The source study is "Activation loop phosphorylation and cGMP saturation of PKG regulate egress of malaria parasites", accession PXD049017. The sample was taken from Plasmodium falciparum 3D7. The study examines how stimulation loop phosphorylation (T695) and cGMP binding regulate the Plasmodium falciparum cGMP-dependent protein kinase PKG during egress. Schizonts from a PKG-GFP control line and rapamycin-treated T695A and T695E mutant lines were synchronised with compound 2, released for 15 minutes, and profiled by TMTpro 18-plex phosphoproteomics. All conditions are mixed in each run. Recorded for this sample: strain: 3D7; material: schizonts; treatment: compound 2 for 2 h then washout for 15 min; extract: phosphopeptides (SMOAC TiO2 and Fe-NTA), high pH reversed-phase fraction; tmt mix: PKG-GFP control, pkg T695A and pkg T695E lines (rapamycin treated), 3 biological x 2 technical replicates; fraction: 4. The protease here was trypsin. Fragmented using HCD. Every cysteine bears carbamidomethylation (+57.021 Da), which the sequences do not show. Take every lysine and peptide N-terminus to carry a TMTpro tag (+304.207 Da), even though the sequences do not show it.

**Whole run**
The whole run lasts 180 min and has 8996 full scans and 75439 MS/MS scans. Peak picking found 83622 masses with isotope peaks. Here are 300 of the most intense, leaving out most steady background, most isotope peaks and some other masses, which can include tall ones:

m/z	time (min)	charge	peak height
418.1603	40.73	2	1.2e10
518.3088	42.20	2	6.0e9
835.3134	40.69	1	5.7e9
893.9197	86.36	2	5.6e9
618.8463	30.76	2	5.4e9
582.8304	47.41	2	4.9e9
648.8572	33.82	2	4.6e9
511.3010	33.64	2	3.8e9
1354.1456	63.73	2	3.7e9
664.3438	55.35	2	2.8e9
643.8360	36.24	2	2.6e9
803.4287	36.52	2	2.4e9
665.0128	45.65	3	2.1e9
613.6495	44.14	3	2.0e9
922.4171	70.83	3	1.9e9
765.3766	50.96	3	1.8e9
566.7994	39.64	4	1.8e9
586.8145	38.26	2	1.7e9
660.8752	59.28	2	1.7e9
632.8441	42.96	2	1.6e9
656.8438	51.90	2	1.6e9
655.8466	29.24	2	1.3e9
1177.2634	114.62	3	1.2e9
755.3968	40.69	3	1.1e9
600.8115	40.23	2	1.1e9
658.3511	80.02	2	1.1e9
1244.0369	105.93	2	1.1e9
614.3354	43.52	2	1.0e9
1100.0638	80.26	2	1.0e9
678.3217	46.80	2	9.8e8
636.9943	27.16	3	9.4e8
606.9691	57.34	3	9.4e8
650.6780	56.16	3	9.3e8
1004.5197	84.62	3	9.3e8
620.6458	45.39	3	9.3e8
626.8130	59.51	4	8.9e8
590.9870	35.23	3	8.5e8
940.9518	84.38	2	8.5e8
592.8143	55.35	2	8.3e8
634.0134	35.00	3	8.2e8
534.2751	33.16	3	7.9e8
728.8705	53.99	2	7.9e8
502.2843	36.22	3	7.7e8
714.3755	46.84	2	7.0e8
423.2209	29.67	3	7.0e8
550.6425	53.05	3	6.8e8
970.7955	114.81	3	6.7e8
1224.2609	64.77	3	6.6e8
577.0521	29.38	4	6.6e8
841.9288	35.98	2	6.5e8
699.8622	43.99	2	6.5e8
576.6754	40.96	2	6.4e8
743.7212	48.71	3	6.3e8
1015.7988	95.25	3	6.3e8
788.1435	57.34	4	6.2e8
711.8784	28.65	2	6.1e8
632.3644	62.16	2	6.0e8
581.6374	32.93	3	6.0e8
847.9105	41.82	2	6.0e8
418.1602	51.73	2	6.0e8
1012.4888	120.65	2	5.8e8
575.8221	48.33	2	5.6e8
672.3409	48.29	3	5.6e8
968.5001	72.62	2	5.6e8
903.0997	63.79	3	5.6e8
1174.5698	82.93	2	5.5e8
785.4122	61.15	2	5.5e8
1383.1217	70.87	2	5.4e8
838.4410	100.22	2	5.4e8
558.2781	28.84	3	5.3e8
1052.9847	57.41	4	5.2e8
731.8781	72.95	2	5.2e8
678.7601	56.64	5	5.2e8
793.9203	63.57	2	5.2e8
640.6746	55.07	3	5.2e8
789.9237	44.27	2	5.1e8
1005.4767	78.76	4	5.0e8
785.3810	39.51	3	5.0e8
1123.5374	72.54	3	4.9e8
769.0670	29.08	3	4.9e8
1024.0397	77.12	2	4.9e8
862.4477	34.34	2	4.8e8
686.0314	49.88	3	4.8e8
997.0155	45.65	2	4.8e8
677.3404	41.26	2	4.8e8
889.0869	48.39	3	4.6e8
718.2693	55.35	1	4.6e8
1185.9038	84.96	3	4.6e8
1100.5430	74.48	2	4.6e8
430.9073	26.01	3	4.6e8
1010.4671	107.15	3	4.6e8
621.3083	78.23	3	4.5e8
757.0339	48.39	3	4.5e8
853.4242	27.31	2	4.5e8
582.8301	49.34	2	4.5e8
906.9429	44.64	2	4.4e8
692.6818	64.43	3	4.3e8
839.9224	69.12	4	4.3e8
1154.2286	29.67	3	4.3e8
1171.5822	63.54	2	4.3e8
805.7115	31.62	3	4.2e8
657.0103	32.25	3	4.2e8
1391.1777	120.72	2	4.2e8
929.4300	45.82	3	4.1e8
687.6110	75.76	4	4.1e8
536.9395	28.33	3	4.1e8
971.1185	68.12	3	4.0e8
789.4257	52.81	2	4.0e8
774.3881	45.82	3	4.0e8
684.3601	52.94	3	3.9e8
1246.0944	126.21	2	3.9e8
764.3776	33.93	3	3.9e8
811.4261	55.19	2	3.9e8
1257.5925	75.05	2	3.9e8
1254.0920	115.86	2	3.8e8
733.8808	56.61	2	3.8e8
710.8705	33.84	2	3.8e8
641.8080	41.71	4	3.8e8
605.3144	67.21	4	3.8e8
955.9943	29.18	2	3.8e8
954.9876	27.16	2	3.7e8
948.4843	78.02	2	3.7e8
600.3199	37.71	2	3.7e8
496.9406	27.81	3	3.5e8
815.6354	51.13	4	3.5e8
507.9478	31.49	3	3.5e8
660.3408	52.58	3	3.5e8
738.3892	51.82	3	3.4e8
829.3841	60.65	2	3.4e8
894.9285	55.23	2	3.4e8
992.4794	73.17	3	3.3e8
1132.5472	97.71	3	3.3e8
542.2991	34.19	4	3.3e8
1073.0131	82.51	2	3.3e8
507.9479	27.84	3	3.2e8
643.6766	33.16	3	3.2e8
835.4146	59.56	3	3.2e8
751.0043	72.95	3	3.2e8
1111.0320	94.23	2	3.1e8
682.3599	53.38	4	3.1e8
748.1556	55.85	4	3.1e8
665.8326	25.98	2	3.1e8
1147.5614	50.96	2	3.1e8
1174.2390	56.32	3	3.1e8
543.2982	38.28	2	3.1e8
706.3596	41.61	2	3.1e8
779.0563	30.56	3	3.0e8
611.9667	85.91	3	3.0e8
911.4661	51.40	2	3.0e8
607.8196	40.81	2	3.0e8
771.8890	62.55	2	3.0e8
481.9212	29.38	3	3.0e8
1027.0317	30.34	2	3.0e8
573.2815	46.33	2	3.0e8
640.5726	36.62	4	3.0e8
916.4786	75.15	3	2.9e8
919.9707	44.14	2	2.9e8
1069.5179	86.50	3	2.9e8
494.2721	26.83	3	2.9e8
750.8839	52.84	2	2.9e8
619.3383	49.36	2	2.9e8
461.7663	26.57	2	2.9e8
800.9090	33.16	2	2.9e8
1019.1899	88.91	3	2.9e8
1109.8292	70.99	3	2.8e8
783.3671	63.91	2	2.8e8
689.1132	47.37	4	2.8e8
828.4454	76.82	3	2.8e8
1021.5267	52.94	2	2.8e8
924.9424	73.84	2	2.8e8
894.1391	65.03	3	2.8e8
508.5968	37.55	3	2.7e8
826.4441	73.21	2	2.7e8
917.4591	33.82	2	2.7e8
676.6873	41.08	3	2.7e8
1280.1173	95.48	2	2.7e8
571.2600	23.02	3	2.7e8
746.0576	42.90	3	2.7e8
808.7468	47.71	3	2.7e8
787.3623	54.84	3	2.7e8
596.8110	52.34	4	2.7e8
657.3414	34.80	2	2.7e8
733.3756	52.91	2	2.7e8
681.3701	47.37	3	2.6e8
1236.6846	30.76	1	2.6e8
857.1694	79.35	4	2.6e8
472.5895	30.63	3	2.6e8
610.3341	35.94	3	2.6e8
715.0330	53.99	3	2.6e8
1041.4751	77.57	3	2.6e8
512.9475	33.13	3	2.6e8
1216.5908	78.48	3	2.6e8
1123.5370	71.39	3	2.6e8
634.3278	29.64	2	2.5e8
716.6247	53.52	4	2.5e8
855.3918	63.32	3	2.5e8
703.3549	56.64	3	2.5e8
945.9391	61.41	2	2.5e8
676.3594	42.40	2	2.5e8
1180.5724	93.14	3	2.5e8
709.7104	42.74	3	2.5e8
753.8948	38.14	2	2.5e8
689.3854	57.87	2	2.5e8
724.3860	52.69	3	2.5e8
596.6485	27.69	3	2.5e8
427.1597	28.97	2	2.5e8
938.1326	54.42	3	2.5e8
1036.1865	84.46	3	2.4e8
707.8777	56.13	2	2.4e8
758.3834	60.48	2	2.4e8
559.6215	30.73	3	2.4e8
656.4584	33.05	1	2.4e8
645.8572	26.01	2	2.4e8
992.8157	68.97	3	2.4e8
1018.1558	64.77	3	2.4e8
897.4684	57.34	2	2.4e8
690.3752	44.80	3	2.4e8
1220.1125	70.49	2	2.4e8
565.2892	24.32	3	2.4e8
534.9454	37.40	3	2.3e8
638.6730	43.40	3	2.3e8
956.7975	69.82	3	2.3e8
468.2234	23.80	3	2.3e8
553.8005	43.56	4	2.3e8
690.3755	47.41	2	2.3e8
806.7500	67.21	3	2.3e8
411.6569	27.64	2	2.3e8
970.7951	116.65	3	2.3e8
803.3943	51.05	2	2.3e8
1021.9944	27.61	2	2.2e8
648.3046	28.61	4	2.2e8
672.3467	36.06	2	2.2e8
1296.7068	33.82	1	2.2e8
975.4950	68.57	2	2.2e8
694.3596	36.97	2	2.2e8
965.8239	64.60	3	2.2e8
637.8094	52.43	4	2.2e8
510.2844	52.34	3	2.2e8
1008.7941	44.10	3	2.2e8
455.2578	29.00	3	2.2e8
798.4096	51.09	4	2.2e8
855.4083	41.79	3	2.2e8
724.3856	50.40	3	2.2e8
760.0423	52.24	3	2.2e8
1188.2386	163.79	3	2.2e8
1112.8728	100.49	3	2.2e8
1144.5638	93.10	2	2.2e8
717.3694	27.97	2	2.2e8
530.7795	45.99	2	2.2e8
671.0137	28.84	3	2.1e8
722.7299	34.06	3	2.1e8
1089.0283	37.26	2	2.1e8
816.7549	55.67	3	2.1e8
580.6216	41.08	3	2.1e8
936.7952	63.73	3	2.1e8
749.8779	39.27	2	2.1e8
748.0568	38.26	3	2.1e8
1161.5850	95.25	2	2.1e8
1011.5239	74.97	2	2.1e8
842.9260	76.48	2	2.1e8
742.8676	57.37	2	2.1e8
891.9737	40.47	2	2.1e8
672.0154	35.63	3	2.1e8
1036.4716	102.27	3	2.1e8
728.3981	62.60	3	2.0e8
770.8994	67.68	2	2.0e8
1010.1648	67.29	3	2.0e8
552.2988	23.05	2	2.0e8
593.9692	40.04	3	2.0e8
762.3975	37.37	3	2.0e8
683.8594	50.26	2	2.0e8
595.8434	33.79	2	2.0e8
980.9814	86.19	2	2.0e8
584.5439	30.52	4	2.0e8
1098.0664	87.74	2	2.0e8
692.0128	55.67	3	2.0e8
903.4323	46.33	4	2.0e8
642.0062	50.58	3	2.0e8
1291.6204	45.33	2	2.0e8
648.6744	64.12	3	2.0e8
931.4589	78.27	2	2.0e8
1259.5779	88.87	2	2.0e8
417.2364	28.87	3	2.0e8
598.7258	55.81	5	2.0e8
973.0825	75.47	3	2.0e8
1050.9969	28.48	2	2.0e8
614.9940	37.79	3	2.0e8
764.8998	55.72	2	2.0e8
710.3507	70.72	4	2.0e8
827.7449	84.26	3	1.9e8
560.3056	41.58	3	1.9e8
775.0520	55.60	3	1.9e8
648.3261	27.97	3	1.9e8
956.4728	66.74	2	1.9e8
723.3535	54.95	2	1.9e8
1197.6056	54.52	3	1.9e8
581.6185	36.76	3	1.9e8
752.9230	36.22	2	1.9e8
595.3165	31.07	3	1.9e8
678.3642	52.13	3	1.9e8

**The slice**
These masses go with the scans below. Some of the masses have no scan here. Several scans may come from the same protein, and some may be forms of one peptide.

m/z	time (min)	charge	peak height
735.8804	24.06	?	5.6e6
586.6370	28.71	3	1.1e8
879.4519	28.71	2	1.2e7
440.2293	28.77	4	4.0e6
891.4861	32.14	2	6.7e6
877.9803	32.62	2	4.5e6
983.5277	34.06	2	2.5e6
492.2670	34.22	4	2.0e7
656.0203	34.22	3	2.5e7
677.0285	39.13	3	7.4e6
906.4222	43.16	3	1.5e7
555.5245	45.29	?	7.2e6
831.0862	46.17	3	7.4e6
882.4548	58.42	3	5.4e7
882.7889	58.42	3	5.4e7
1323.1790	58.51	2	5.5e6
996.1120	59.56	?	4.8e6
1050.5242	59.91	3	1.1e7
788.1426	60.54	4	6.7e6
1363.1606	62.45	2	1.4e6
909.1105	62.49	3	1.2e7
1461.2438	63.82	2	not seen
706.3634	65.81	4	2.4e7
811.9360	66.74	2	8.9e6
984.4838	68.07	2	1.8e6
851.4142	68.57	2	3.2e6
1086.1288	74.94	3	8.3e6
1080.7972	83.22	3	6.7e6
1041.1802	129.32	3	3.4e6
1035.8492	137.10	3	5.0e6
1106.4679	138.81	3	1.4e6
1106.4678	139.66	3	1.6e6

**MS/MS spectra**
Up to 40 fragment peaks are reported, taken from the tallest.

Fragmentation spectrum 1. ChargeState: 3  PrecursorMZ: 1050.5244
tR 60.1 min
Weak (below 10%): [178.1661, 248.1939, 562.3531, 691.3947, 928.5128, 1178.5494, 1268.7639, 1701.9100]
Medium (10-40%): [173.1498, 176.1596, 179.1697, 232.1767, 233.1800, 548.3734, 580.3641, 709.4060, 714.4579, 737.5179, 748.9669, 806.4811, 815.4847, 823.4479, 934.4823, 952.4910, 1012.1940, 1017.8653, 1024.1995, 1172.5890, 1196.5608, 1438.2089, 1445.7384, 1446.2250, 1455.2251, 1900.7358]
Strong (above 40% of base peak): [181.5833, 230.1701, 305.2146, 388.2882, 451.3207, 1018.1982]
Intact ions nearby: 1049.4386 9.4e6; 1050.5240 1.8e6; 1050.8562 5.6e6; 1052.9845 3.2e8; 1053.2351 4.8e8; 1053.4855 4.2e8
Top hit: KKEES[Phospho]DEDEDENEEK
P(correct): 0.99
Ion assignments:
* 305.2146 = intact tag
* 451.3207 = y1
* 709.4060 = y3
* 737.5179 = b1
* 580.3641 = y2
* 806.4811 = b6-H3PO4++
* 952.4910 = y5
* 823.4479 = y4
* 714.4579 = b4++
* 1196.5608 = y7
* 1017.8653 = precursor-H3PO4+++
* 934.4823 = y5-H2O
* 748.9669 = b5-H3PO4++
* 691.3947 = y3-H2O
* 562.3531 = y2-H2O
* 928.5128 = b8-H3PO4++
* 1178.5494 = y7-H2O

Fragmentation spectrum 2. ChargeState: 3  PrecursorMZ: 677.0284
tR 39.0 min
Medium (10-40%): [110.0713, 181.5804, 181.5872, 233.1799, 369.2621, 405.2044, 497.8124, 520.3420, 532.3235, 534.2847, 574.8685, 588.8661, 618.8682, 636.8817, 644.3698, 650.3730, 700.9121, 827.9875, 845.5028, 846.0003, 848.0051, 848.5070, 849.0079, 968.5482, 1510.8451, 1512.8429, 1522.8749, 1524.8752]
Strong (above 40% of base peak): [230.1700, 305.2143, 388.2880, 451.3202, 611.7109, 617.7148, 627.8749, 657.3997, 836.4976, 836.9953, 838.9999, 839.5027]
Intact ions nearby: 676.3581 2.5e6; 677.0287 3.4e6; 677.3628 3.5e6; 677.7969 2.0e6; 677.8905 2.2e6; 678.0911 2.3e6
Top hit: KQES[Phospho]IHS[Phospho]K
P(correct): 0.99
Ion assignments:
* 451.3202 = y1
* 305.2143 = intact tag
* 657.3997 = y3-H3PO4
* 110.0713 = imm. H
* 532.3235 = b4-H3PO4++
* 644.3698 = precursor-H3PO4+++
* 520.3420 = y2-H3PO4
* 588.8661 = b5-H3PO4++
* 369.2621 = b1++
* 497.8124 = b3++

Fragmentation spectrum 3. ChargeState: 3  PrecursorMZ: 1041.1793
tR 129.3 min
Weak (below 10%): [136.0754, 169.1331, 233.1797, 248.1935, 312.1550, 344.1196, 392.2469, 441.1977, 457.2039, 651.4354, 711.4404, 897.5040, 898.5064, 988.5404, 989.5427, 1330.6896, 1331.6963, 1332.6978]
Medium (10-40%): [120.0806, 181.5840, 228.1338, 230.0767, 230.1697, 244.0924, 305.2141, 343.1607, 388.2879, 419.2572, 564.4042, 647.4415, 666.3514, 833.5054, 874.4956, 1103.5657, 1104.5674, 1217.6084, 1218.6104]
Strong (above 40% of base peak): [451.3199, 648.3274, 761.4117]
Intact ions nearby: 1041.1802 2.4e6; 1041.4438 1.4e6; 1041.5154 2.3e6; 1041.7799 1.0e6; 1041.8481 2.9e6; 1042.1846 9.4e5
Top hit: NNDILNDNILNEELS[Phospho]EGEM[Oxidation]IK
P(correct): 0.99
Ion assignments:
* 451.3199 = y1
* 648.3274 = b3
* 761.4117 = b4
* 874.4956 = b5
* 564.4042 = y2
* 1218.6104 = b8 isotope
* 305.2141 = intact tag
* 228.1338 = int LN
* 1217.6084 = b8
* 1104.5674 = b7 isotope
* 343.1607 = int NDI
* 230.0767 = int ND
* 647.4415 = y3-CH4SO
* 1103.5657 = b7
* 419.2572 = b1
* 833.5054 = y5-CH4SO
* 244.0924 = int NE
* 344.1196 = int NDN
* 989.5427 = b6 isotope
* 1332.6978 = b9 2nd isotope
* 898.5064 = y5 isotope
* 988.5404 = b6
* 897.5040 = y5
* 711.4404 = y3
* 1331.6963 = b9 isotope
* 457.2039 = int LNDN
* 1330.6896 = b9

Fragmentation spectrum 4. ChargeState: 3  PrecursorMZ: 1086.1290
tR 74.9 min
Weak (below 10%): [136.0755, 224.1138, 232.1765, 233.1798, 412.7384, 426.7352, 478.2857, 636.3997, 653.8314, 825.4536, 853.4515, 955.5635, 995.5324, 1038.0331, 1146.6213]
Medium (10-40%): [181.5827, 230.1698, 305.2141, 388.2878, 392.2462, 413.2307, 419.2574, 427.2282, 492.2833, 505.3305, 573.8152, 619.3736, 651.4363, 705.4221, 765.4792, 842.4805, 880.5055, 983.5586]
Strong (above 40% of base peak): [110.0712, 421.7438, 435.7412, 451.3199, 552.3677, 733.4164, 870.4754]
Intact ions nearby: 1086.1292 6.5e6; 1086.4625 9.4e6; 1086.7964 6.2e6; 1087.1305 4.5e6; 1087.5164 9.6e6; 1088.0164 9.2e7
Top hit: SLNNHIYCSM[Oxidation]S[Phospho]ES[Phospho]EEDDNVTK
P(correct): 0.35
Runners-up: SLNNHIYCS[Phospho]M[Oxidation]SES[Phospho]EEDDNVTK [0.35]; SLNNHIYCS[Phospho]M[Oxidation]S[Phospho]ESEEDDNVTK [0.30]
The fragments leave the site open.
Ion assignments (top candidate):
* 733.4164 = b4
* 110.0712 = imm. H
* 435.7412 = b5++
* 552.3677 = y2
* 451.3199 = y1
* 870.4754 = b5
* 619.3736 = b3
* 305.2141 = intact tag
* 842.4805 = a5
* 492.2833 = b6++
* 392.2462 = b1
* 765.4792 = y4
* 983.5586 = b6
* 651.4363 = y3
* 880.5055 = y5
* 705.4221 = a4
* 573.8152 = b7++
* 505.3305 = b2
* 427.2282 = b5-NH3++
* 1146.6213 = b7
* 955.5635 = a6
* 995.5324 = y6
* 853.4515 = b5-NH3
* 136.0755 = imm. Y
* 653.8314 = b8++
* 426.7352 = b5-H2O++

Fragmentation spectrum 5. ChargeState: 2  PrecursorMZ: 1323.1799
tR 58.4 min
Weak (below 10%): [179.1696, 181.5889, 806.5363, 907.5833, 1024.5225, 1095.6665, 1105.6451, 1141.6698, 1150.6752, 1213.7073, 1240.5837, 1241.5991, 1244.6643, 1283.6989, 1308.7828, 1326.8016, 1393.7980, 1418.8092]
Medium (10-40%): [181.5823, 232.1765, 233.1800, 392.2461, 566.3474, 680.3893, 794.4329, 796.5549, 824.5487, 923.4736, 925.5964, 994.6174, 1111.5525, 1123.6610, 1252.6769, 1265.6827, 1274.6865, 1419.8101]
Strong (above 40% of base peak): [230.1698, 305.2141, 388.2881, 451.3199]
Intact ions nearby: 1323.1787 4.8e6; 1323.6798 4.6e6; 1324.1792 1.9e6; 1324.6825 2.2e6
Top hit: SKTS[Phospho]EALESTENNDK
P(correct): 0.85
Runners-up: SKTSEALES[Phospho]TENNDK [0.05]; SKT[Phospho]SEALESTENNDK [0.05]
The fragments leave the site open.
Ion assignments (top candidate):
* 451.3199 = y1
* 305.2141 = intact tag
* 794.4329 = y4
* 824.5487 = b2
* 994.6174 = b4-H3PO4
* 566.3474 = y2
* 680.3893 = y3
* 1111.5525 = y7
* 392.2461 = b1
* 796.5549 = a2
* 1123.6610 = b5-H3PO4
* 925.5964 = b3
* 923.4736 = y5
* 806.5363 = b2-H2O
* 1024.5225 = y6
* 907.5833 = b3-H2O

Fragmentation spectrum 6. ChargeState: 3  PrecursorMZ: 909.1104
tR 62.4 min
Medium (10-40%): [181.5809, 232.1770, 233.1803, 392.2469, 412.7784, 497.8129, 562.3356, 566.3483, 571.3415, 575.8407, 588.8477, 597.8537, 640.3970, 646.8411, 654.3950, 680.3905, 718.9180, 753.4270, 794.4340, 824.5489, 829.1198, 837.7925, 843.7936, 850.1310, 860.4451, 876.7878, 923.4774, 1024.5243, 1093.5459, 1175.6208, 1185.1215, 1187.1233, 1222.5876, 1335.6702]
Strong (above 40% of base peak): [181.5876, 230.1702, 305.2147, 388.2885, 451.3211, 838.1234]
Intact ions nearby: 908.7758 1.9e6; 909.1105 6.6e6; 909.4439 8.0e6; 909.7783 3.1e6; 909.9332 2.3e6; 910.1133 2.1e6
Against scan 5, the neutral mass is about 79.96 Da heavier. Shared peaks include that scan's b1, b2, y1, y2, y3, y4, y5 and y6.
Top hit: SKTS[Phospho]EALES[Phospho]TENNDK
P(correct): 0.85
Runners-up: SKT[Phospho]SEALES[Phospho]TENNDK [0.10]
The fragments leave the site open.
Ion assignments (top candidate):
* 451.3211 = y1
* 305.2147 = intact tag
* 794.4340 = y4
* 597.8537 = b6-H3PO4++
* 497.8129 = b4-H3PO4++
* 562.3356 = b5-H3PO4++
* 680.3905 = y3
* 566.3483 = y2
* 1222.5876 = y8-H3PO4
* 654.3950 = b7-H3PO4++
* 1093.5459 = y7-H3PO4
* 718.9180 = b8-H3PO4++
* 1024.5243 = y6
* 412.7784 = b2++
* 392.2469 = b1
* 923.4774 = y5
* 1335.6702 = y9-H3PO4
* 824.5489 = b2
* 646.8411 = b6++

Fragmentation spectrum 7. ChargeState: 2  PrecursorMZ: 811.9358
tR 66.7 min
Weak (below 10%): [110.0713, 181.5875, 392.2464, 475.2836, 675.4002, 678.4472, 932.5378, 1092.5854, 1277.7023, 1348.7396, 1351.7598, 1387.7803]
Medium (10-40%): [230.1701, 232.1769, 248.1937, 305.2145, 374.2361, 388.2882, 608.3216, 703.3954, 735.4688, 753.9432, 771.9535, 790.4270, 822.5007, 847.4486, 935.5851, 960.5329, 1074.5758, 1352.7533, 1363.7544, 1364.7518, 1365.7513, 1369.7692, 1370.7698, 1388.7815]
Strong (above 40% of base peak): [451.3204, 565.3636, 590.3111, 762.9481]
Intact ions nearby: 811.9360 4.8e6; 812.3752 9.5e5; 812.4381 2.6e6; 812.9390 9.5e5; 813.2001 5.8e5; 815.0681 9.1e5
Top hit: ST[Phospho]DISGINK
P(correct): 0.80
Runners-up: S[Phospho]TDISGINK [0.20]
The fragments leave the site open.
Ion assignments (top candidate):
* 762.9481 = precursor-H3PO4++
* 590.3111 = b3-H3PO4
* 565.3636 = y2
* 451.3204 = y1
* 305.2145 = intact tag
* 822.5007 = y5
* 735.4688 = y4
* 935.5851 = y6
* 847.4486 = b6-H3PO4
* 960.5329 = b7-H3PO4
* 703.3954 = b4-H3PO4
* 1074.5758 = b8-H3PO4
* 790.4270 = b5-H3PO4
* 678.4472 = y3
* 392.2464 = b1
* 475.2836 = b2-H3PO4

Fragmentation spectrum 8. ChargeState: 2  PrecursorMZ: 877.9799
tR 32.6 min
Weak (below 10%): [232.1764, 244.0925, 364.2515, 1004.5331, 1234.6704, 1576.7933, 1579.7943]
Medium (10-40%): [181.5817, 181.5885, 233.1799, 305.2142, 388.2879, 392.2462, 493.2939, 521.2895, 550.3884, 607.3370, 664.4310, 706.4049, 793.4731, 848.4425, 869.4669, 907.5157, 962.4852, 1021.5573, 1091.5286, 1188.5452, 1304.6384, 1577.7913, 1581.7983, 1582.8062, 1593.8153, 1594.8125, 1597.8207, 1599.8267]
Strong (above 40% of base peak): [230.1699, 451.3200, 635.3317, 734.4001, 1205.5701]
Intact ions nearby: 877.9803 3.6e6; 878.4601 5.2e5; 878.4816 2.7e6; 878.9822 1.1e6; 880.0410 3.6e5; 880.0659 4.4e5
Top hit: SENVNNENVK
P(correct): 0.99
Ion assignments:
* 451.3200 = y1
* 635.3317 = b3
* 734.4001 = b4
* 1205.5701 = b8
* 305.2142 = intact tag
* 550.3884 = y2
* 392.2462 = b1
* 664.4310 = y3
* 848.4425 = b5
* 521.2895 = b2
* 1091.5286 = b7
* 962.4852 = b6
* 706.4049 = a4
* 869.4669 = precursor-NH3++
* 1304.6384 = b9
* 607.3370 = a3
* 1021.5573 = y6
* 907.5157 = y5
* 793.4731 = y4
* 1188.5452 = b8-NH3
* 493.2939 = a2
* 1234.6704 = y8
* 364.2515 = a1
* 244.0925 = int EN
* 1004.5331 = y6-NH3

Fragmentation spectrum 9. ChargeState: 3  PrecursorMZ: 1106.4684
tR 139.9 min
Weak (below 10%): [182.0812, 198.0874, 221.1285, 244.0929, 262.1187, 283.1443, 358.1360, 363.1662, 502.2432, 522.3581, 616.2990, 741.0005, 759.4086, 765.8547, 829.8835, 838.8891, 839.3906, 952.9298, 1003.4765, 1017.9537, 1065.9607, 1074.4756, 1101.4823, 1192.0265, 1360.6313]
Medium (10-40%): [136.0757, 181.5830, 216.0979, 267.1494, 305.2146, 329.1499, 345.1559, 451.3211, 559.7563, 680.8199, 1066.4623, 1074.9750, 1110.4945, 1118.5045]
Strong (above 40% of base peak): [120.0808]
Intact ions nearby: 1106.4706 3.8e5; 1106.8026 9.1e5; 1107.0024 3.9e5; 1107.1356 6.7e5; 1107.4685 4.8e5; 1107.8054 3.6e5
Top hit: S[Phospho]RNDEDDLESTQNNENAYFNTFFY
P(correct): 0.90
Ion assignments:
* 120.0808 = imm. F
* 136.0757 = imm. Y
* 680.8199 = b9-H3PO4++
* 329.1499 = y2
* 1118.5045 = b7-H3PO4
* 559.7563 = b7-H3PO4++
* 216.0979 = int NT
* 305.2146 = intact tag
* 759.4086 = b4-H3PO4
* 363.1662 = b3-NH3++
* 182.0812 = y1
* 198.0874 = int NT-H2O
* 1003.4765 = b6-H3PO4
* 1360.6313 = b9-H3PO4
* 839.3906 = b12-H3PO4++ isotope
* 244.0929 = int NE
* 262.1187 = int FN
* 1074.4756 = b16-H3PO4++
* 502.2432 = b6-H3PO4++
* 616.2990 = b8-H3PO4++
* 838.8891 = b12-H3PO4++
* 952.9298 = b14-H3PO4++
* 358.1360 = int NNE

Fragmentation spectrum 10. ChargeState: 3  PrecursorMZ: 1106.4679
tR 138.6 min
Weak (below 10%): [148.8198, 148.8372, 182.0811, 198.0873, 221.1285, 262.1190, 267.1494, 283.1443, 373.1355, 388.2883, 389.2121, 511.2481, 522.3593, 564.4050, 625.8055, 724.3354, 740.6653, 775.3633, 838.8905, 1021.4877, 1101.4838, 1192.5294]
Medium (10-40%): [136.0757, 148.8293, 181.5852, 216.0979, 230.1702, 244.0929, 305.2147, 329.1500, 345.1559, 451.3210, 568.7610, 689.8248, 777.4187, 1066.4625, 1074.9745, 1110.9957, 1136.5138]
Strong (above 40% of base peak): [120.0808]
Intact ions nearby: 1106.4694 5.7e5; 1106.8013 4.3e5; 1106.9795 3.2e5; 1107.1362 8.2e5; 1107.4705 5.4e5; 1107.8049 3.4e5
Top hit: SRNDEDDLES[Phospho]TQNNENAYFNTFFY
P(correct): 0.80
Runners-up: SRNDEDDLEST[Phospho]QNNENAYFNTFFY [0.05]
The fragments leave the site open.
Ion assignments (top candidate):
* 120.0808 = imm. F
* 136.0757 = imm. Y
* 568.7610 = b7++
* 1136.5138 = b7
* 329.1500 = y2
* 777.4187 = b4
* 305.2147 = intact tag
* 689.8248 = b9++
* 216.0979 = int NT
* 244.0929 = int NE
* 182.0811 = y1
* 198.0873 = int NT-H2O
* 1021.4877 = b6
* 838.8905 = b12-H3PO4++
* 511.2481 = b6++
* 389.2121 = b4++
* 262.1190 = int FN
* 724.3354 = b10-H3PO4++

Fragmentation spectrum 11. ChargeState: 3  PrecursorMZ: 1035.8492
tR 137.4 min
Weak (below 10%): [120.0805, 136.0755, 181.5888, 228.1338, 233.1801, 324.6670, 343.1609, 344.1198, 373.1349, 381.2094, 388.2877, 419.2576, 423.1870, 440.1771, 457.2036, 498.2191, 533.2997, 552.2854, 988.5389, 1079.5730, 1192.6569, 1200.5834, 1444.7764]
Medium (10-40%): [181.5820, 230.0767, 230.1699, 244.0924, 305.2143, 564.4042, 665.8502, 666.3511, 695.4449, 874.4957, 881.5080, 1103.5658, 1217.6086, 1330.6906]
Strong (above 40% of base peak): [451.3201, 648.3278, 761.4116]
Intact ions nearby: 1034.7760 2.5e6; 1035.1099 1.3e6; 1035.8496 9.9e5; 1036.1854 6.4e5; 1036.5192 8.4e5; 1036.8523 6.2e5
Compared with scan 3, the neutral mass is about 15.99 Da lighter. Shared peaks include that scan's b4, b5, b6, b7, b8, b9, y1 and y2. Shifted by that mass: scan 3's y3 to 695.4449, y5 to 881.5080.
Top hit: NNDILNDNILNEELS[Phospho]EGEMIK
P(correct): 0.99
Ion assignments:
* 451.3201 = y1
* 648.3278 = b3
* 761.4116 = b4
* 564.4042 = y2
* 874.4957 = b5
* 1217.6086 = b8
* 695.4449 = y3
* 305.2143 = intact tag
* 881.5080 = y5
* 1103.5658 = b7
* 230.0767 = int ND
* 1330.6906 = b9
* 244.0924 = int NE
* 419.2576 = b1
* 988.5389 = b6
* 343.1609 = int NDI
* 228.1338 = int LN
* 344.1198 = int NDN
* 1192.6569 = y8-H3PO4
* 1079.5730 = y7-H3PO4
* 533.2997 = b2
* 457.2036 = int LNDN
* 1200.5834 = b8-NH3
* 373.1349 = int NEE

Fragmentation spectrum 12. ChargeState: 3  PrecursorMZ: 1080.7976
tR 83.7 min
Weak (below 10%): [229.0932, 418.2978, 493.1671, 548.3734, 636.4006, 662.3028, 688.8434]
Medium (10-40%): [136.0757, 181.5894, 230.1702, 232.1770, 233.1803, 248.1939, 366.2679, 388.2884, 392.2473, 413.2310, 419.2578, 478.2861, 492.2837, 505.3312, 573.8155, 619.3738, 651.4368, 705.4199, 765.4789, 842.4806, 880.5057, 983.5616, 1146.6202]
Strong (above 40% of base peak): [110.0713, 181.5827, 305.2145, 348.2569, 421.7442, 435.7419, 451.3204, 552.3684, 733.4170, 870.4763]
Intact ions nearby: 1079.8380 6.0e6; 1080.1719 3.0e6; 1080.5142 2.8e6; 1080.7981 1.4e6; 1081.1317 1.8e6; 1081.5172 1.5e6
Top hit: SLNNHIYCS[Phospho]MSES[Phospho]EEDDNVTK
P(correct): 0.35
Runners-up: SLNNHIYCSMS[Phospho]ES[Phospho]EEDDNVTK [0.30]; SLNNHIYCS[Phospho]MS[Phospho]ESEEDDNVTK [0.30]
The fragments leave the site open.
Ion assignments (top candidate):
* 733.4170 = b4
* 110.0713 = imm. H
* 451.3204 = y1
* 435.7419 = b5++
* 552.3684 = y2
* 305.2145 = intact tag
* 870.4763 = b5
* 619.3738 = b3
* 492.2837 = b6++
* 842.4806 = a5
* 136.0757 = imm. Y
* 505.3312 = b2
* 765.4789 = y4
* 880.5057 = y5
* 573.8155 = b7++
* 392.2473 = b1
* 983.5616 = b6
* 651.4368 = y3
* 705.4199 = a4
* 1146.6202 = b7
* 229.0932 = int NN

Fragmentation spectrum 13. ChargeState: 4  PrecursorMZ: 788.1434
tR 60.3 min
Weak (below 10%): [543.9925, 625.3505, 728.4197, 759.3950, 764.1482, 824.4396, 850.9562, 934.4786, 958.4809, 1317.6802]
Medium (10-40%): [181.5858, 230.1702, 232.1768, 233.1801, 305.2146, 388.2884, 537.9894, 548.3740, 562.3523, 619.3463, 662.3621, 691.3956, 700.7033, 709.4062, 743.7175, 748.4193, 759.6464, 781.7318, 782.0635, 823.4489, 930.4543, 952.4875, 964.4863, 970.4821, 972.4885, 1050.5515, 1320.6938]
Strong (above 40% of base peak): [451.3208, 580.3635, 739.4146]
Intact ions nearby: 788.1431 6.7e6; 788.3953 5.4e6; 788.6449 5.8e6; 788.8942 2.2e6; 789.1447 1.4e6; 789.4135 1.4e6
Same neutral mass as scan 1, in a different charge state and at about the same time. Shared peaks include scan 1's y1, y2, y3, y4 and y5.
Top hit: KKEES[Phospho]DEDEDENEEK
P(correct): 0.90
Ion assignments:
* 451.3208 = y1
* 580.3635 = y2
* 709.4062 = y3
* 305.2146 = intact tag
* 823.4489 = y4
* 562.3523 = y2-H2O
* 691.3956 = y3-H2O
* 1050.5515 = b10-H3PO4++
* 952.4875 = y5
* 934.4786 = y5-H2O

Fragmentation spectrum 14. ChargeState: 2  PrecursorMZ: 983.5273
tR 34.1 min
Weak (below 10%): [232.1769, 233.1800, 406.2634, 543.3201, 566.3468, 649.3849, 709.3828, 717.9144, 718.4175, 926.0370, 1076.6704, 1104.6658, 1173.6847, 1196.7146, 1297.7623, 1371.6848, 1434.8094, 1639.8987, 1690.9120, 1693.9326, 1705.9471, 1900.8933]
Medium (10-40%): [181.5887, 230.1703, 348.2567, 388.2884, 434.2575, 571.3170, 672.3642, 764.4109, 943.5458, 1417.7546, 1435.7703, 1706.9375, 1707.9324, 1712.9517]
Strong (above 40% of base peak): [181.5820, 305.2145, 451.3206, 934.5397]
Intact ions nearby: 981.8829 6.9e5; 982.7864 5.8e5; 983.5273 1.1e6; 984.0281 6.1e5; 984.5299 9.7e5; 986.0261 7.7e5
Top hit: EHTKS[Phospho]EDK
P(correct): 0.99
Ion assignments:
* 934.5397 = precursor-H3PO4++
* 305.2145 = intact tag
* 451.3206 = y1
* 434.2575 = b1
* 571.3170 = b2
* 1417.7546 = b7-H3PO4
* 672.3642 = b3
* 764.4109 = y4-H3PO4
* 566.3468 = y2
* 1104.6658 = b4
* 1297.7623 = y6-H3PO4
* 406.2634 = a1
* 1434.8094 = y7-H3PO4
* 1173.6847 = b5-H3PO4
* 1196.7146 = y5-H3PO4
* 543.3201 = a2
* 718.4175 = y7-H3PO4++ isotope
* 709.3828 = b7-H3PO4++
* 649.3849 = y6-H3PO4++
* 1076.6704 = a4
* 717.9144 = y7-H3PO4++

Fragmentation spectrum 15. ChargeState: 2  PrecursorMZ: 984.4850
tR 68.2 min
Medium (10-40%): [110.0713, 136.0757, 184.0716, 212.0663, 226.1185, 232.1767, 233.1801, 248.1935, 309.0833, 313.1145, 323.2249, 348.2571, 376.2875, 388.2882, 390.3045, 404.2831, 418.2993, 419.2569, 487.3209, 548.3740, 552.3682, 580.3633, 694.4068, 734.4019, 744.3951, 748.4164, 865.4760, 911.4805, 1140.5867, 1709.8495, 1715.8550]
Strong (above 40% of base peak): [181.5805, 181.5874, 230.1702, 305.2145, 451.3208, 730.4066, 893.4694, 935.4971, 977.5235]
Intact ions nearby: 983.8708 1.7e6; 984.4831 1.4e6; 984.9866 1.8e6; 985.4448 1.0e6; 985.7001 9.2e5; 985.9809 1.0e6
Top hit: IS[Phospho]NEYPGENEK
P(correct): 0.99
Ion assignments:
* 451.3208 = y1
* 977.5235 = y6
* 305.2145 = intact tag
* 893.4694 = b5-H3PO4
* 935.4971 = precursor-H3PO4++
* 730.4066 = b4-H3PO4
* 418.2993 = b1
* 136.0757 = imm. Y
* 694.4068 = y3
* 390.3045 = a1
* 580.3633 = y2
* 1140.5867 = y7
* 487.3209 = b2-H3PO4

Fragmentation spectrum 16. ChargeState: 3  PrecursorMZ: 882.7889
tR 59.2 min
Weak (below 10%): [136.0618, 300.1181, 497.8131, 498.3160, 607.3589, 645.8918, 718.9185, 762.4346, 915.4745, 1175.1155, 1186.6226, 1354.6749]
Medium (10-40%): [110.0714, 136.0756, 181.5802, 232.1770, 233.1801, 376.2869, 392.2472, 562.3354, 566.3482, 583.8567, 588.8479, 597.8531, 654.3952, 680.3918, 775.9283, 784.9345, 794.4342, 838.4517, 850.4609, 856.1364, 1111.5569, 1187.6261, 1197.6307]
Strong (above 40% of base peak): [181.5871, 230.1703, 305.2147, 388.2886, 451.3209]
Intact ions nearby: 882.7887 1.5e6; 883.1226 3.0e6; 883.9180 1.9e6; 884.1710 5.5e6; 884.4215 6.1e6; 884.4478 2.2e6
Top hit: SKTS[Phospho]EALESTENNDK via the M+1 peak
P(correct): 0.75
Runners-up: SKT[Phospho]SEALESTENNDK via the M+1 peak [0.20]
The fragments leave the site open.
Ion assignments (top candidate):
* 451.3209 = y1
* 305.2147 = intact tag
* 680.3918 = y3
* 566.3482 = y2
* 597.8531 = b6-H3PO4++
* 562.3354 = b5-H3PO4++
* 794.4342 = y4
* 654.3952 = b7-H3PO4++
* 392.2472 = b1
* 1111.5569 = y7
* 718.9185 = b8-H3PO4++
* 498.3160 = b4-H3PO4++ isotope
* 762.4346 = b9-H3PO4++
* 497.8131 = b4-H3PO4++

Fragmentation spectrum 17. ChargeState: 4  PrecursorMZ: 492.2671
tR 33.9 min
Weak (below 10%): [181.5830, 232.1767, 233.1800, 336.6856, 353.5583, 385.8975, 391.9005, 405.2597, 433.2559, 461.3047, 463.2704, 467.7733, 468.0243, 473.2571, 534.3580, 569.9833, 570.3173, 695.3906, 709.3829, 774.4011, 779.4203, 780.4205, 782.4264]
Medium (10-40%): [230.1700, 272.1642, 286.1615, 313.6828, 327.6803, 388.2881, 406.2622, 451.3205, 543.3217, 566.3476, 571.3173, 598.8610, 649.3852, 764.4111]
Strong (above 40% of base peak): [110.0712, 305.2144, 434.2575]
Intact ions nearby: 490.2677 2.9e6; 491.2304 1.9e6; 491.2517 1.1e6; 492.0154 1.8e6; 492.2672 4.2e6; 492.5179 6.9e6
The same neutral mass as scan 14, at another charge and at about the same time. The peaks in common include scan 14's b1, b2, y1 and y2.
Top hit: EHTKS[Phospho]EDK
P(correct): 0.85
Runners-up: EHT[Phospho]KSEDK [0.10]
The fragments leave the site open.
Ion assignments (top candidate):
* 434.2575 = b1
* 110.0712 = imm. H
* 305.2144 = intact tag
* 571.3173 = b2
* 451.3205 = y1
* 286.1615 = b2++
* 764.4111 = y4-H3PO4
* 566.3476 = y2
* 598.8610 = y5-H3PO4++
* 406.2622 = a1
* 543.3217 = a2
* 327.6803 = b3-H2O++
* 649.3852 = y6-H3PO4++
* 336.6856 = b3++
* 534.3580 = int TK
* 695.3906 = y3
* 468.0243 = precursor-H3PO4++++ isotope
* 467.7733 = precursor-H3PO4++++
* 709.3829 = b7-H3PO4++

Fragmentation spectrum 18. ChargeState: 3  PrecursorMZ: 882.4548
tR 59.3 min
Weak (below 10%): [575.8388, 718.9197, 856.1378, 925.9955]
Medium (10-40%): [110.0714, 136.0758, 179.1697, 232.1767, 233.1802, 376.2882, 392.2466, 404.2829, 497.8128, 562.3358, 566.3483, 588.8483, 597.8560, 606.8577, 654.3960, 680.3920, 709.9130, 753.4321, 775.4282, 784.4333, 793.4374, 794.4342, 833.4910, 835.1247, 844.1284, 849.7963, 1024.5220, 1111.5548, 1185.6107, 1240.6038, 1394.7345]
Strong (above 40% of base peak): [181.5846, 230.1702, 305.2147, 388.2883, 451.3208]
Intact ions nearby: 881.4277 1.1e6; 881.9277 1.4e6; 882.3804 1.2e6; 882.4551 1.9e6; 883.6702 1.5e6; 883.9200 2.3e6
Same neutral mass as scan 5, in a different charge state. Recurring here: scan 5's b1, y1, y2, y3, y4, y6 and y7.
Top hit: SKTS[Phospho]EALESTENNDK
P(correct): 0.75
Runners-up: SKT[Phospho]SEALESTENNDK [0.20]
The fragments leave the site open.
Ion assignments (top candidate):
* 451.3208 = y1
* 305.2147 = intact tag
* 566.3483 = y2
* 680.3920 = y3
* 1111.5548 = y7
* 794.4342 = y4
* 392.2466 = b1
* 597.8560 = b6-H3PO4++
* 497.8128 = b4-H3PO4++
* 562.3358 = b5-H3PO4++
* 1024.5220 = y6
* 1240.6038 = y8
* 654.3960 = b7-H3PO4++
* 849.7963 = precursor-H3PO4+++
* 718.9197 = b8-H3PO4++

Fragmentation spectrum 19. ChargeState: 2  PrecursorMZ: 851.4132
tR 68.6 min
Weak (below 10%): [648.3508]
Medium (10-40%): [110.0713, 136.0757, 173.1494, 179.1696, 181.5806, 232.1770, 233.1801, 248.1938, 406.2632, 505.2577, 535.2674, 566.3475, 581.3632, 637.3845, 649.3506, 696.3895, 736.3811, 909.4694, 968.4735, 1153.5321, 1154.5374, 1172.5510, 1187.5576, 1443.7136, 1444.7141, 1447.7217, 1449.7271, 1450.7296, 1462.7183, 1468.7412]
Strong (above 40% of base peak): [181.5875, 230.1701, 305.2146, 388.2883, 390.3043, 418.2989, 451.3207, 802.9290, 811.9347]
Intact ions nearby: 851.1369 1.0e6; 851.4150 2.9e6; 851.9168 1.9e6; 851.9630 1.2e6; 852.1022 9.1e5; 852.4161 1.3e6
Top hit: LYDS[Phospho]SDADK
P(correct): 0.75
Runners-up: LYDSS[Phospho]DADK [0.25]
The fragments leave the site open.
Ion assignments (top candidate):
* 451.3207 = y1
* 305.2146 = intact tag
* 418.2989 = b1
* 390.3043 = a1
* 136.0757 = imm. Y
* 637.3845 = y3
* 696.3895 = b3
* 581.3632 = b2
* 566.3475 = y2
* 1153.5321 = b8-H3PO4

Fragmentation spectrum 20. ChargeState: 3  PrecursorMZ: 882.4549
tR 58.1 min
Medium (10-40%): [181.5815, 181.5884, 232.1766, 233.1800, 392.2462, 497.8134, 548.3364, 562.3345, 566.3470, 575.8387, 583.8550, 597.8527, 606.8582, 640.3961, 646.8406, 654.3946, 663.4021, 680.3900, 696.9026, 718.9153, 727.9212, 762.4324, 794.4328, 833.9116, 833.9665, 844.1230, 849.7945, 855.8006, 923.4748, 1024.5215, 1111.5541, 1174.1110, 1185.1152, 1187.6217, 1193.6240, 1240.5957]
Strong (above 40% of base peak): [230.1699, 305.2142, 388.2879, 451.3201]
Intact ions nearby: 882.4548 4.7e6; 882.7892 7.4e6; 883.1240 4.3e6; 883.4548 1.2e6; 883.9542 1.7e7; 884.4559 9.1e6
Same neutral mass as scan 5, at another charge and at about the same time. The peaks in common include that scan's b1, y1, y2, y3, y4, y5, y6 and y7.
Top hit: SKTS[Phospho]EALESTENNDK
P(correct): 0.75
Runners-up: SKT[Phospho]SEALESTENNDK [0.20]; S[Phospho]KTSEALESTENNDK [0.05]
The fragments leave the site open.
Ion assignments (top candidate):
* 451.3201 = y1
* 305.2142 = intact tag
* 1111.5541 = y7
* 794.4328 = y4
* 566.3470 = y2
* 597.8527 = b6-H3PO4++
* 680.3900 = y3
* 718.9153 = b8-H3PO4++
* 562.3345 = b5-H3PO4++
* 654.3946 = b7-H3PO4++
* 849.7945 = precursor-H3PO4+++
* 1240.5957 = y8
* 923.4748 = y5
* 1024.5215 = y6
* 497.8134 = b4-H3PO4++
* 392.2462 = b1
* 646.8406 = b6++
* 762.4324 = b9-H3PO4++
* 548.3364 = y2-H2O

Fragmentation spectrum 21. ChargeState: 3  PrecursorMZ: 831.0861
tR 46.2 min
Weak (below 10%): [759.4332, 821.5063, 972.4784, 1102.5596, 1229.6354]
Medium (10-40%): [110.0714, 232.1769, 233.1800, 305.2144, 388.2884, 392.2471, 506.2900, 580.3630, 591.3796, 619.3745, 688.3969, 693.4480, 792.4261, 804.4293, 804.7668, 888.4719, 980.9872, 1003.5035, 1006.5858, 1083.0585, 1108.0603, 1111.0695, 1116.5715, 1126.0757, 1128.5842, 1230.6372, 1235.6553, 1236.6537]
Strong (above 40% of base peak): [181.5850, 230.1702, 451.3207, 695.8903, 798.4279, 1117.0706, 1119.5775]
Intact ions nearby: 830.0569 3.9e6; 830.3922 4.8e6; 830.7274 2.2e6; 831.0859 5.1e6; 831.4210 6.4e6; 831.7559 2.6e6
Top hit: SNIS[Phospho]AEDNNRNAQLEK
P(correct): 0.99
Ion assignments:
* 798.4279 = precursor-H3PO4+++
* 451.3207 = y1
* 695.8903 = y9++
* 305.2144 = intact tag
* 506.2900 = b2
* 580.3630 = y2
* 1003.5035 = b7-H3PO4
* 693.4480 = y3
* 688.3969 = b4-H3PO4
* 392.2471 = b1
* 619.3745 = b3
* 591.3796 = a3
* 888.4719 = b6-H3PO4
* 1006.5858 = y6
* 821.5063 = y4
* 759.4332 = b5-H3PO4

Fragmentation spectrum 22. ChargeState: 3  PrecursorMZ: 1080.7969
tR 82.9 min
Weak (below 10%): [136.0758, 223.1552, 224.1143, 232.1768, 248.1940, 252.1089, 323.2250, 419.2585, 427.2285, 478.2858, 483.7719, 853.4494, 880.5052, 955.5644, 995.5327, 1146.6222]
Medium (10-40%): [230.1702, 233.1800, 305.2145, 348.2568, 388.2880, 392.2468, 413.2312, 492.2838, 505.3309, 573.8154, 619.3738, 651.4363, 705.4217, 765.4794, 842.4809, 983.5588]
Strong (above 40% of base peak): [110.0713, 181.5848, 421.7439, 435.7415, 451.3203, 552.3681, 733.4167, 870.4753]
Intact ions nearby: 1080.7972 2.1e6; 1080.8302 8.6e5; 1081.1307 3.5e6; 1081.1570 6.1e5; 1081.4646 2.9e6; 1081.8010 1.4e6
Top hit: SLNNHIYCS[Phospho]MSES[Phospho]EEDDNVTK
P(correct): 0.40
Runners-up: SLNNHIYCS[Phospho]MS[Phospho]ESEEDDNVTK [0.30]; SLNNHIYCSMS[Phospho]ES[Phospho]EEDDNVTK [0.30]
The fragments leave the site open.
Ion assignments (top candidate):
* 733.4167 = b4
* 110.0713 = imm. H
* 435.7415 = b5++
* 451.3203 = y1
* 552.3681 = y2
* 870.4753 = b5
* 305.2145 = intact tag
* 492.2838 = b6++
* 619.3738 = b3
* 392.2468 = b1
* 842.4809 = a5
* 765.4794 = y4
* 983.5588 = b6
* 505.3309 = b2
* 651.4363 = y3
* 705.4217 = a4
* 573.8154 = b7++
* 136.0758 = imm. Y
* 995.5327 = y6
* 880.5052 = y5
* 955.5644 = a6
* 252.1089 = int NH
* 427.2285 = b5-NH3++
* 853.4494 = b5-NH3
* 224.1143 = int NH-CO
* 1146.6222 = b7
* 483.7719 = b6-NH3++

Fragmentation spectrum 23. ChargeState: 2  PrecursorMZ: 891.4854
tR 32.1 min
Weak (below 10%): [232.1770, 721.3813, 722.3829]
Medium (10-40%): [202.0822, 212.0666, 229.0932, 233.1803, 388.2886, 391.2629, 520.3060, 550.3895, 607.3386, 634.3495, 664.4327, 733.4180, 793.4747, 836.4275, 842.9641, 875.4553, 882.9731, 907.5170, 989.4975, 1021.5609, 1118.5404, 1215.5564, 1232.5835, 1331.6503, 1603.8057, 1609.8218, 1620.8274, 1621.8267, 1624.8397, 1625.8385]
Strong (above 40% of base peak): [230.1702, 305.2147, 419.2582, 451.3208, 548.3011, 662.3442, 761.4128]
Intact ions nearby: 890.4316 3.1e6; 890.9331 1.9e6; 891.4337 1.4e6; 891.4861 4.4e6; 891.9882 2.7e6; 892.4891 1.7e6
Top hit: NENVNNENVK
P(correct): 0.99
Ion assignments:
* 451.3208 = y1
* 662.3442 = b3
* 419.2582 = b1
* 761.4128 = b4
* 305.2147 = intact tag
* 548.3011 = b2
* 875.4553 = b5
* 664.4327 = y3
* 520.3060 = a2
* 1232.5835 = b8
* 733.4180 = a4
* 1118.5404 = b7
* 1021.5609 = y6
* 882.9731 = precursor-NH3++
* 550.3895 = y2
* 1331.6503 = b9
* 989.4975 = b6
* 1215.5564 = b8-NH3
* 793.4747 = y4
* 391.2629 = a1
* 229.0932 = int NN
* 634.3495 = a3
* 907.5170 = y5

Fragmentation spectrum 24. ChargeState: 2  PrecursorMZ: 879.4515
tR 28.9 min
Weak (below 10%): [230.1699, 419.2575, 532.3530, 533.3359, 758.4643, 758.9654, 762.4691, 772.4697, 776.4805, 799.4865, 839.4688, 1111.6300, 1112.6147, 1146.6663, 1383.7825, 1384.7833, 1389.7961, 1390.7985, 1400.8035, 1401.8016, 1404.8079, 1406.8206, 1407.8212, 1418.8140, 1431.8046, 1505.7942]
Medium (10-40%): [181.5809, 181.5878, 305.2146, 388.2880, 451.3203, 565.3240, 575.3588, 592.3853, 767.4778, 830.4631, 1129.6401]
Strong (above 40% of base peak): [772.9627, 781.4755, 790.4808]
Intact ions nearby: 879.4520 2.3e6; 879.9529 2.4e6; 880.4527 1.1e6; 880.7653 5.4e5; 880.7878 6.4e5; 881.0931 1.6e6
Top hit: NRS[Phospho]RS[Phospho]LEK
P(correct): 0.90
Ion assignments:
* 830.4631 = precursor-H3PO4++
* 305.2146 = intact tag
* 451.3203 = y1
* 575.3588 = b2
* 762.4691 = y4-H3PO4
* 419.2575 = b1

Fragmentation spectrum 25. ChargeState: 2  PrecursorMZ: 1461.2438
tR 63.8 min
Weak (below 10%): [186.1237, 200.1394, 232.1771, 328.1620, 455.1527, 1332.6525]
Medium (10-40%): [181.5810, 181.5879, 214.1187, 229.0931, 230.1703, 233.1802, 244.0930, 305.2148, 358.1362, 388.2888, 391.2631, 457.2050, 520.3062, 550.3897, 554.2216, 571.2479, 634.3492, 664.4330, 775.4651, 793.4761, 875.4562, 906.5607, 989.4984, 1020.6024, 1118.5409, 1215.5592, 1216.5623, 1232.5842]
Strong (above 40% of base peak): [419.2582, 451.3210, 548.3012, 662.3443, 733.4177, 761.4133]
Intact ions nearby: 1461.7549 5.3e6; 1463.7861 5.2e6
Top hit: NENVNNENVNNENVNIENVK
P(correct): 0.99
Ion assignments:
* 662.3443 = b3
* 451.3210 = y1
* 548.3012 = b2
* 419.2582 = b1
* 761.4133 = b4
* 733.4177 = a4
* 305.2148 = intact tag
* 664.4330 = y3
* 875.4562 = b5
* 550.3897 = y2
* 793.4761 = y4
* 520.3062 = a2
* 1232.5842 = b8
* 989.4984 = b6
* 634.3492 = a3
* 1118.5409 = b7
* 244.0930 = int EN
* 358.1362 = int NNE
* 214.1187 = int NV
* 1020.6024 = y6
* 1216.5623 = b8-NH3 isotope
* 1215.5592 = b8-NH3
* 457.2050 = int ENVN
* 906.5607 = y5
* 775.4651 = y4-H2O
* 229.0931 = int NN
* 391.2631 = a1
* 328.1620 = int NVN
* 186.1237 = int NV-CO

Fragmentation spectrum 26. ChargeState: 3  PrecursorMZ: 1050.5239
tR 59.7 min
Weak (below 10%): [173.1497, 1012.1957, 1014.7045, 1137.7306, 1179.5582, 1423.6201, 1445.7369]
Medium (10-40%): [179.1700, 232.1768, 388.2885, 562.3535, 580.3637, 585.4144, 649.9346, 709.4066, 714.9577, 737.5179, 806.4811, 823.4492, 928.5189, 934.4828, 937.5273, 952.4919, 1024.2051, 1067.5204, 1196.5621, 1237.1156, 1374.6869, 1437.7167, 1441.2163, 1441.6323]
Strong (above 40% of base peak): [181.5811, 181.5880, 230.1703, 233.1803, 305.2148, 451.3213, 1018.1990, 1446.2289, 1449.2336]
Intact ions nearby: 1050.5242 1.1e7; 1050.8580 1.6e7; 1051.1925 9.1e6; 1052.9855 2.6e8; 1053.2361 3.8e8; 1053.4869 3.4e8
The same precursor as scan 1 and at about the same time. Recurring here: scan 1's b1, y1, y2, y3, y4, y5 and y7.
Top hit: KKEES[Phospho]DEDEDENEEK
P(correct): 0.99
Ion assignments:
* 305.2148 = intact tag
* 451.3213 = y1
* 737.5179 = b1
* 580.3637 = y2
* 952.4919 = y5
* 1196.5621 = y7
* 709.4066 = y3
* 823.4492 = y4
* 806.4811 = b6-H3PO4++
* 928.5189 = b8-H3PO4++
* 585.4144 = b2++
* 649.9346 = b3++
* 1067.5204 = y6
* 562.3535 = y2-H2O
* 934.4828 = y5-H2O

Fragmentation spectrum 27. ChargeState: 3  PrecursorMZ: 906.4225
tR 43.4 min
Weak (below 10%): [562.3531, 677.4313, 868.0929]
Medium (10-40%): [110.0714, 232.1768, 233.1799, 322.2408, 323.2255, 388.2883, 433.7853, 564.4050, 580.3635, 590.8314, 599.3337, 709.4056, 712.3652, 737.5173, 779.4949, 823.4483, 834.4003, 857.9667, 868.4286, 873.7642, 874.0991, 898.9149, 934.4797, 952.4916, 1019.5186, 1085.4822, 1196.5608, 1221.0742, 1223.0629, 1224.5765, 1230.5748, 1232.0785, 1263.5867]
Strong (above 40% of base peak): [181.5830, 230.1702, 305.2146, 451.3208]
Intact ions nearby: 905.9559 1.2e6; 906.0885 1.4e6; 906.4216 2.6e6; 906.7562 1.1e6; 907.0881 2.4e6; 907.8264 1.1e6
Against scan 13, the neutral mass is about 432.30 Da lighter. Shared peaks include that scan's y1, y2, y3, y4 and y5.
Top hit: KEES[Phospho]DEDEDENEEK
P(correct): 0.99
Ion assignments:
* 451.3208 = y1
* 305.2146 = intact tag
* 874.0991 = precursor-H3PO4+++ isotope
* 580.3635 = y2
* 834.4003 = b9-H3PO4++
* 823.4483 = y4
* 433.7853 = b2++
* 709.4056 = y3
* 952.4916 = y5
* 712.3652 = b7-H3PO4++
* 934.4797 = y5-H2O
* 1196.5608 = y7
* 873.7642 = precursor-H3PO4+++
* 737.5173 = b1
* 898.9149 = b10-H3PO4++
* 562.3531 = y2-H2O

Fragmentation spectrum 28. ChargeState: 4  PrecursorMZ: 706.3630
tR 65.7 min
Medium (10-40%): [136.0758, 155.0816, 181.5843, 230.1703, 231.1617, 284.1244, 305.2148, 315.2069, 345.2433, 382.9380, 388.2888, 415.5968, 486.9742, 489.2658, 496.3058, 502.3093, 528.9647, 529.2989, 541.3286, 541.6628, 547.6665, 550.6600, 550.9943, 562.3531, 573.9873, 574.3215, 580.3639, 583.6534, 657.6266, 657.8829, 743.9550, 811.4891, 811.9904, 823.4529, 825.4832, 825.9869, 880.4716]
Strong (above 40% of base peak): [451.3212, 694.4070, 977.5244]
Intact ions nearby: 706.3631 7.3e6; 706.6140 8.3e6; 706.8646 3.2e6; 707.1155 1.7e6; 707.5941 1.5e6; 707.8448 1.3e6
Against scan 15, the neutral mass is about 854.47 Da heavier. Recurring here: that scan's y1, y2, y3 and y6.
Top hit: RVS[Phospho]KIS[Phospho]NEYPGENEK
P(correct): 0.85
Runners-up: RVS[Phospho]KISNEY[Phospho]PGENEK [0.10]
The fragments leave the site open.
Ion assignments (top candidate):
* 451.3212 = y1
* 977.5244 = y6
* 694.4070 = y3
* 580.3639 = y2
* 489.2658 = y6++
* 880.4716 = y5
* 305.2148 = intact tag
* 823.4529 = y4
* 284.1244 = int PGE
* 315.2069 = b3-H3PO4++
* 562.3531 = y2-H2O
* 136.0758 = imm. Y
* 231.1617 = b1++

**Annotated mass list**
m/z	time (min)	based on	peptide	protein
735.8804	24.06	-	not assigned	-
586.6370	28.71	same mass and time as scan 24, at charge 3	NRS[Phospho]RS[Phospho]LEK	U4/U6.U5 small nuclear ribonucleoprotein, putative (C0H4V5)
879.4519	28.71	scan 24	NRS[Phospho]RS[Phospho]LEK	U4/U6.U5 small nuclear ribonucleoprotein, putative (C0H4V5)
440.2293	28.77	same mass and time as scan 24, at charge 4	NRS[Phospho]RS[Phospho]LEK	U4/U6.U5 small nuclear ribonucleoprotein, putative (C0H4V5)
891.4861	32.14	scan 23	NENVNNENVK	Ubiquitin-like domain-containing protein (Q8IB31)
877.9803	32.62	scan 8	SENVNNENVK	Ubiquitin-like domain-containing protein (Q8IB31)
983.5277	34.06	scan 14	EHTKS[Phospho]EDK	Ubiquitin-like domain-containing protein (Q8IB31)
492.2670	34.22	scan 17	EHTKS[Phospho]EDK (site uncertain)	Ubiquitin-like domain-containing protein (Q8IB31)
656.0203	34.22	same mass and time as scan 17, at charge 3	EHTKS[Phospho]EDK (site uncertain)	Ubiquitin-like domain-containing protein (Q8IB31)
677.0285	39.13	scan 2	KQES[Phospho]IHS[Phospho]K	Uncharacterized protein (A0A143ZYA5)
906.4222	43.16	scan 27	KEES[Phospho]DEDEDENEEK	Ubiquitin-like domain-containing protein (Q8IB31)
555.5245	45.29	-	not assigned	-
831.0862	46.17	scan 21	SNIS[Phospho]AEDNNRNAQLEK	S-adenosylmethionine decarboxylase/ornithine decarboxylase (Q8IJ77)
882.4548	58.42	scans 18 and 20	SKTS[Phospho]EALESTENNDK (site uncertain)	U4/U6.U5 small nuclear ribonucleoprotein, putative (C0H4V5)
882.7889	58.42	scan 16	SKTS[Phospho]EALESTENNDK via the M+1 peak (site uncertain)	U4/U6.U5 small nuclear ribonucleoprotein, putative (C0H4V5)
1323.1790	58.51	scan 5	SKTS[Phospho]EALESTENNDK (site uncertain)	U4/U6.U5 small nuclear ribonucleoprotein, putative (C0H4V5)
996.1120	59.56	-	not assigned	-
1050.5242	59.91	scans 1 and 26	KKEES[Phospho]DEDEDENEEK	Ubiquitin-like domain-containing protein (Q8IB31)
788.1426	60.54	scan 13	KKEES[Phospho]DEDEDENEEK	Ubiquitin-like domain-containing protein (Q8IB31)
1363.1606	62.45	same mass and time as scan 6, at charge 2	SKTS[Phospho]EALES[Phospho]TENNDK (site uncertain)	U4/U6.U5 small nuclear ribonucleoprotein, putative (C0H4V5)
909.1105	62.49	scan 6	SKTS[Phospho]EALES[Phospho]TENNDK (site uncertain)	U4/U6.U5 small nuclear ribonucleoprotein, putative (C0H4V5)
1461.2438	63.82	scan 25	NENVNNENVNNENVNIENVK	Ubiquitin-like domain-containing protein (Q8IB31)
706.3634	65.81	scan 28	RVS[Phospho]KIS[Phospho]NEYPGENEK (site uncertain)	U4/U6.U5 small nuclear ribonucleoprotein, putative (C0H4V5)
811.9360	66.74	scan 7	ST[Phospho]DISGINK (site uncertain)	U4/U6.U5 small nuclear ribonucleoprotein, putative (C0H4V5)
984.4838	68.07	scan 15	IS[Phospho]NEYPGENEK	U4/U6.U5 small nuclear ribonucleoprotein, putative (C0H4V5)
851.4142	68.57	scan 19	LYDS[Phospho]SDADK (site uncertain)	S-adenosylmethionine decarboxylase/ornithine decarboxylase (Q8IJ77)
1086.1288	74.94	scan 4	SLNNHIYCSM[Oxidation]S[Phospho]ES[Phospho]EEDDNVTK (site uncertain)	Uncharacterized protein (A0A143ZYA5)
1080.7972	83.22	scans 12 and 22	SLNNHIYCS[Phospho]MSES[Phospho]EEDDNVTK (site uncertain)	Uncharacterized protein (A0A143ZYA5)
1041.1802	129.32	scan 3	NNDILNDNILNEELS[Phospho]EGEM[Oxidation]IK	U4/U6.U5 small nuclear ribonucleoprotein, putative (C0H4V5)
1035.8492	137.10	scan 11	NNDILNDNILNEELS[Phospho]EGEMIK	U4/U6.U5 small nuclear ribonucleoprotein, putative (C0H4V5)
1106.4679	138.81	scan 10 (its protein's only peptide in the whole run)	SRNDEDDLES[Phospho]TQNNENAYFNTFFY (site uncertain)	CST complex subunit STN1 (Q8IIN9) (rests on one peptide)
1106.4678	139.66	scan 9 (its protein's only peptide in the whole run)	S[Phospho]RNDEDDLESTQNNENAYFNTFFY	CST complex subunit STN1 (Q8IIN9) (rests on one peptide)

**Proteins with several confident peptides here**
- Scans 1, 8, 13, 14, 17, 23, 25, 26 and 27: 6 peptides of Ubiquitin-like domain-containing protein (PF3D7_0819600, Q8IB31). These scans cover residues 192-206, 209-216 and 228-267 of its 277 residues.
- Scans 2, 4, 12 and 22: 2 peptides of Uncharacterized protein (PF3D7_1025900, A0A143ZYA5). These scans cover residues 1125-1145 and 1195-1202 of its 1331 residues.
- Scans 3, 5, 6, 7, 11, 15, 16, 18, 20, 24 and 28: 6 peptides of U4/U6.U5 small nuclear ribonucleoprotein, putative (PF3D7_0818000, C0H4V5). These scans cover residues 8-22, 36-50, 157-164, 302-322 and 340-348 of its 372 residues.
- Scans 19 and 21: 2 peptides of S-adenosylmethionine decarboxylase/ornithine decarboxylase (PF3D7_1033100, Q8IJ77). These scans cover residues 257-265 and 358-373 of its 1434 residues.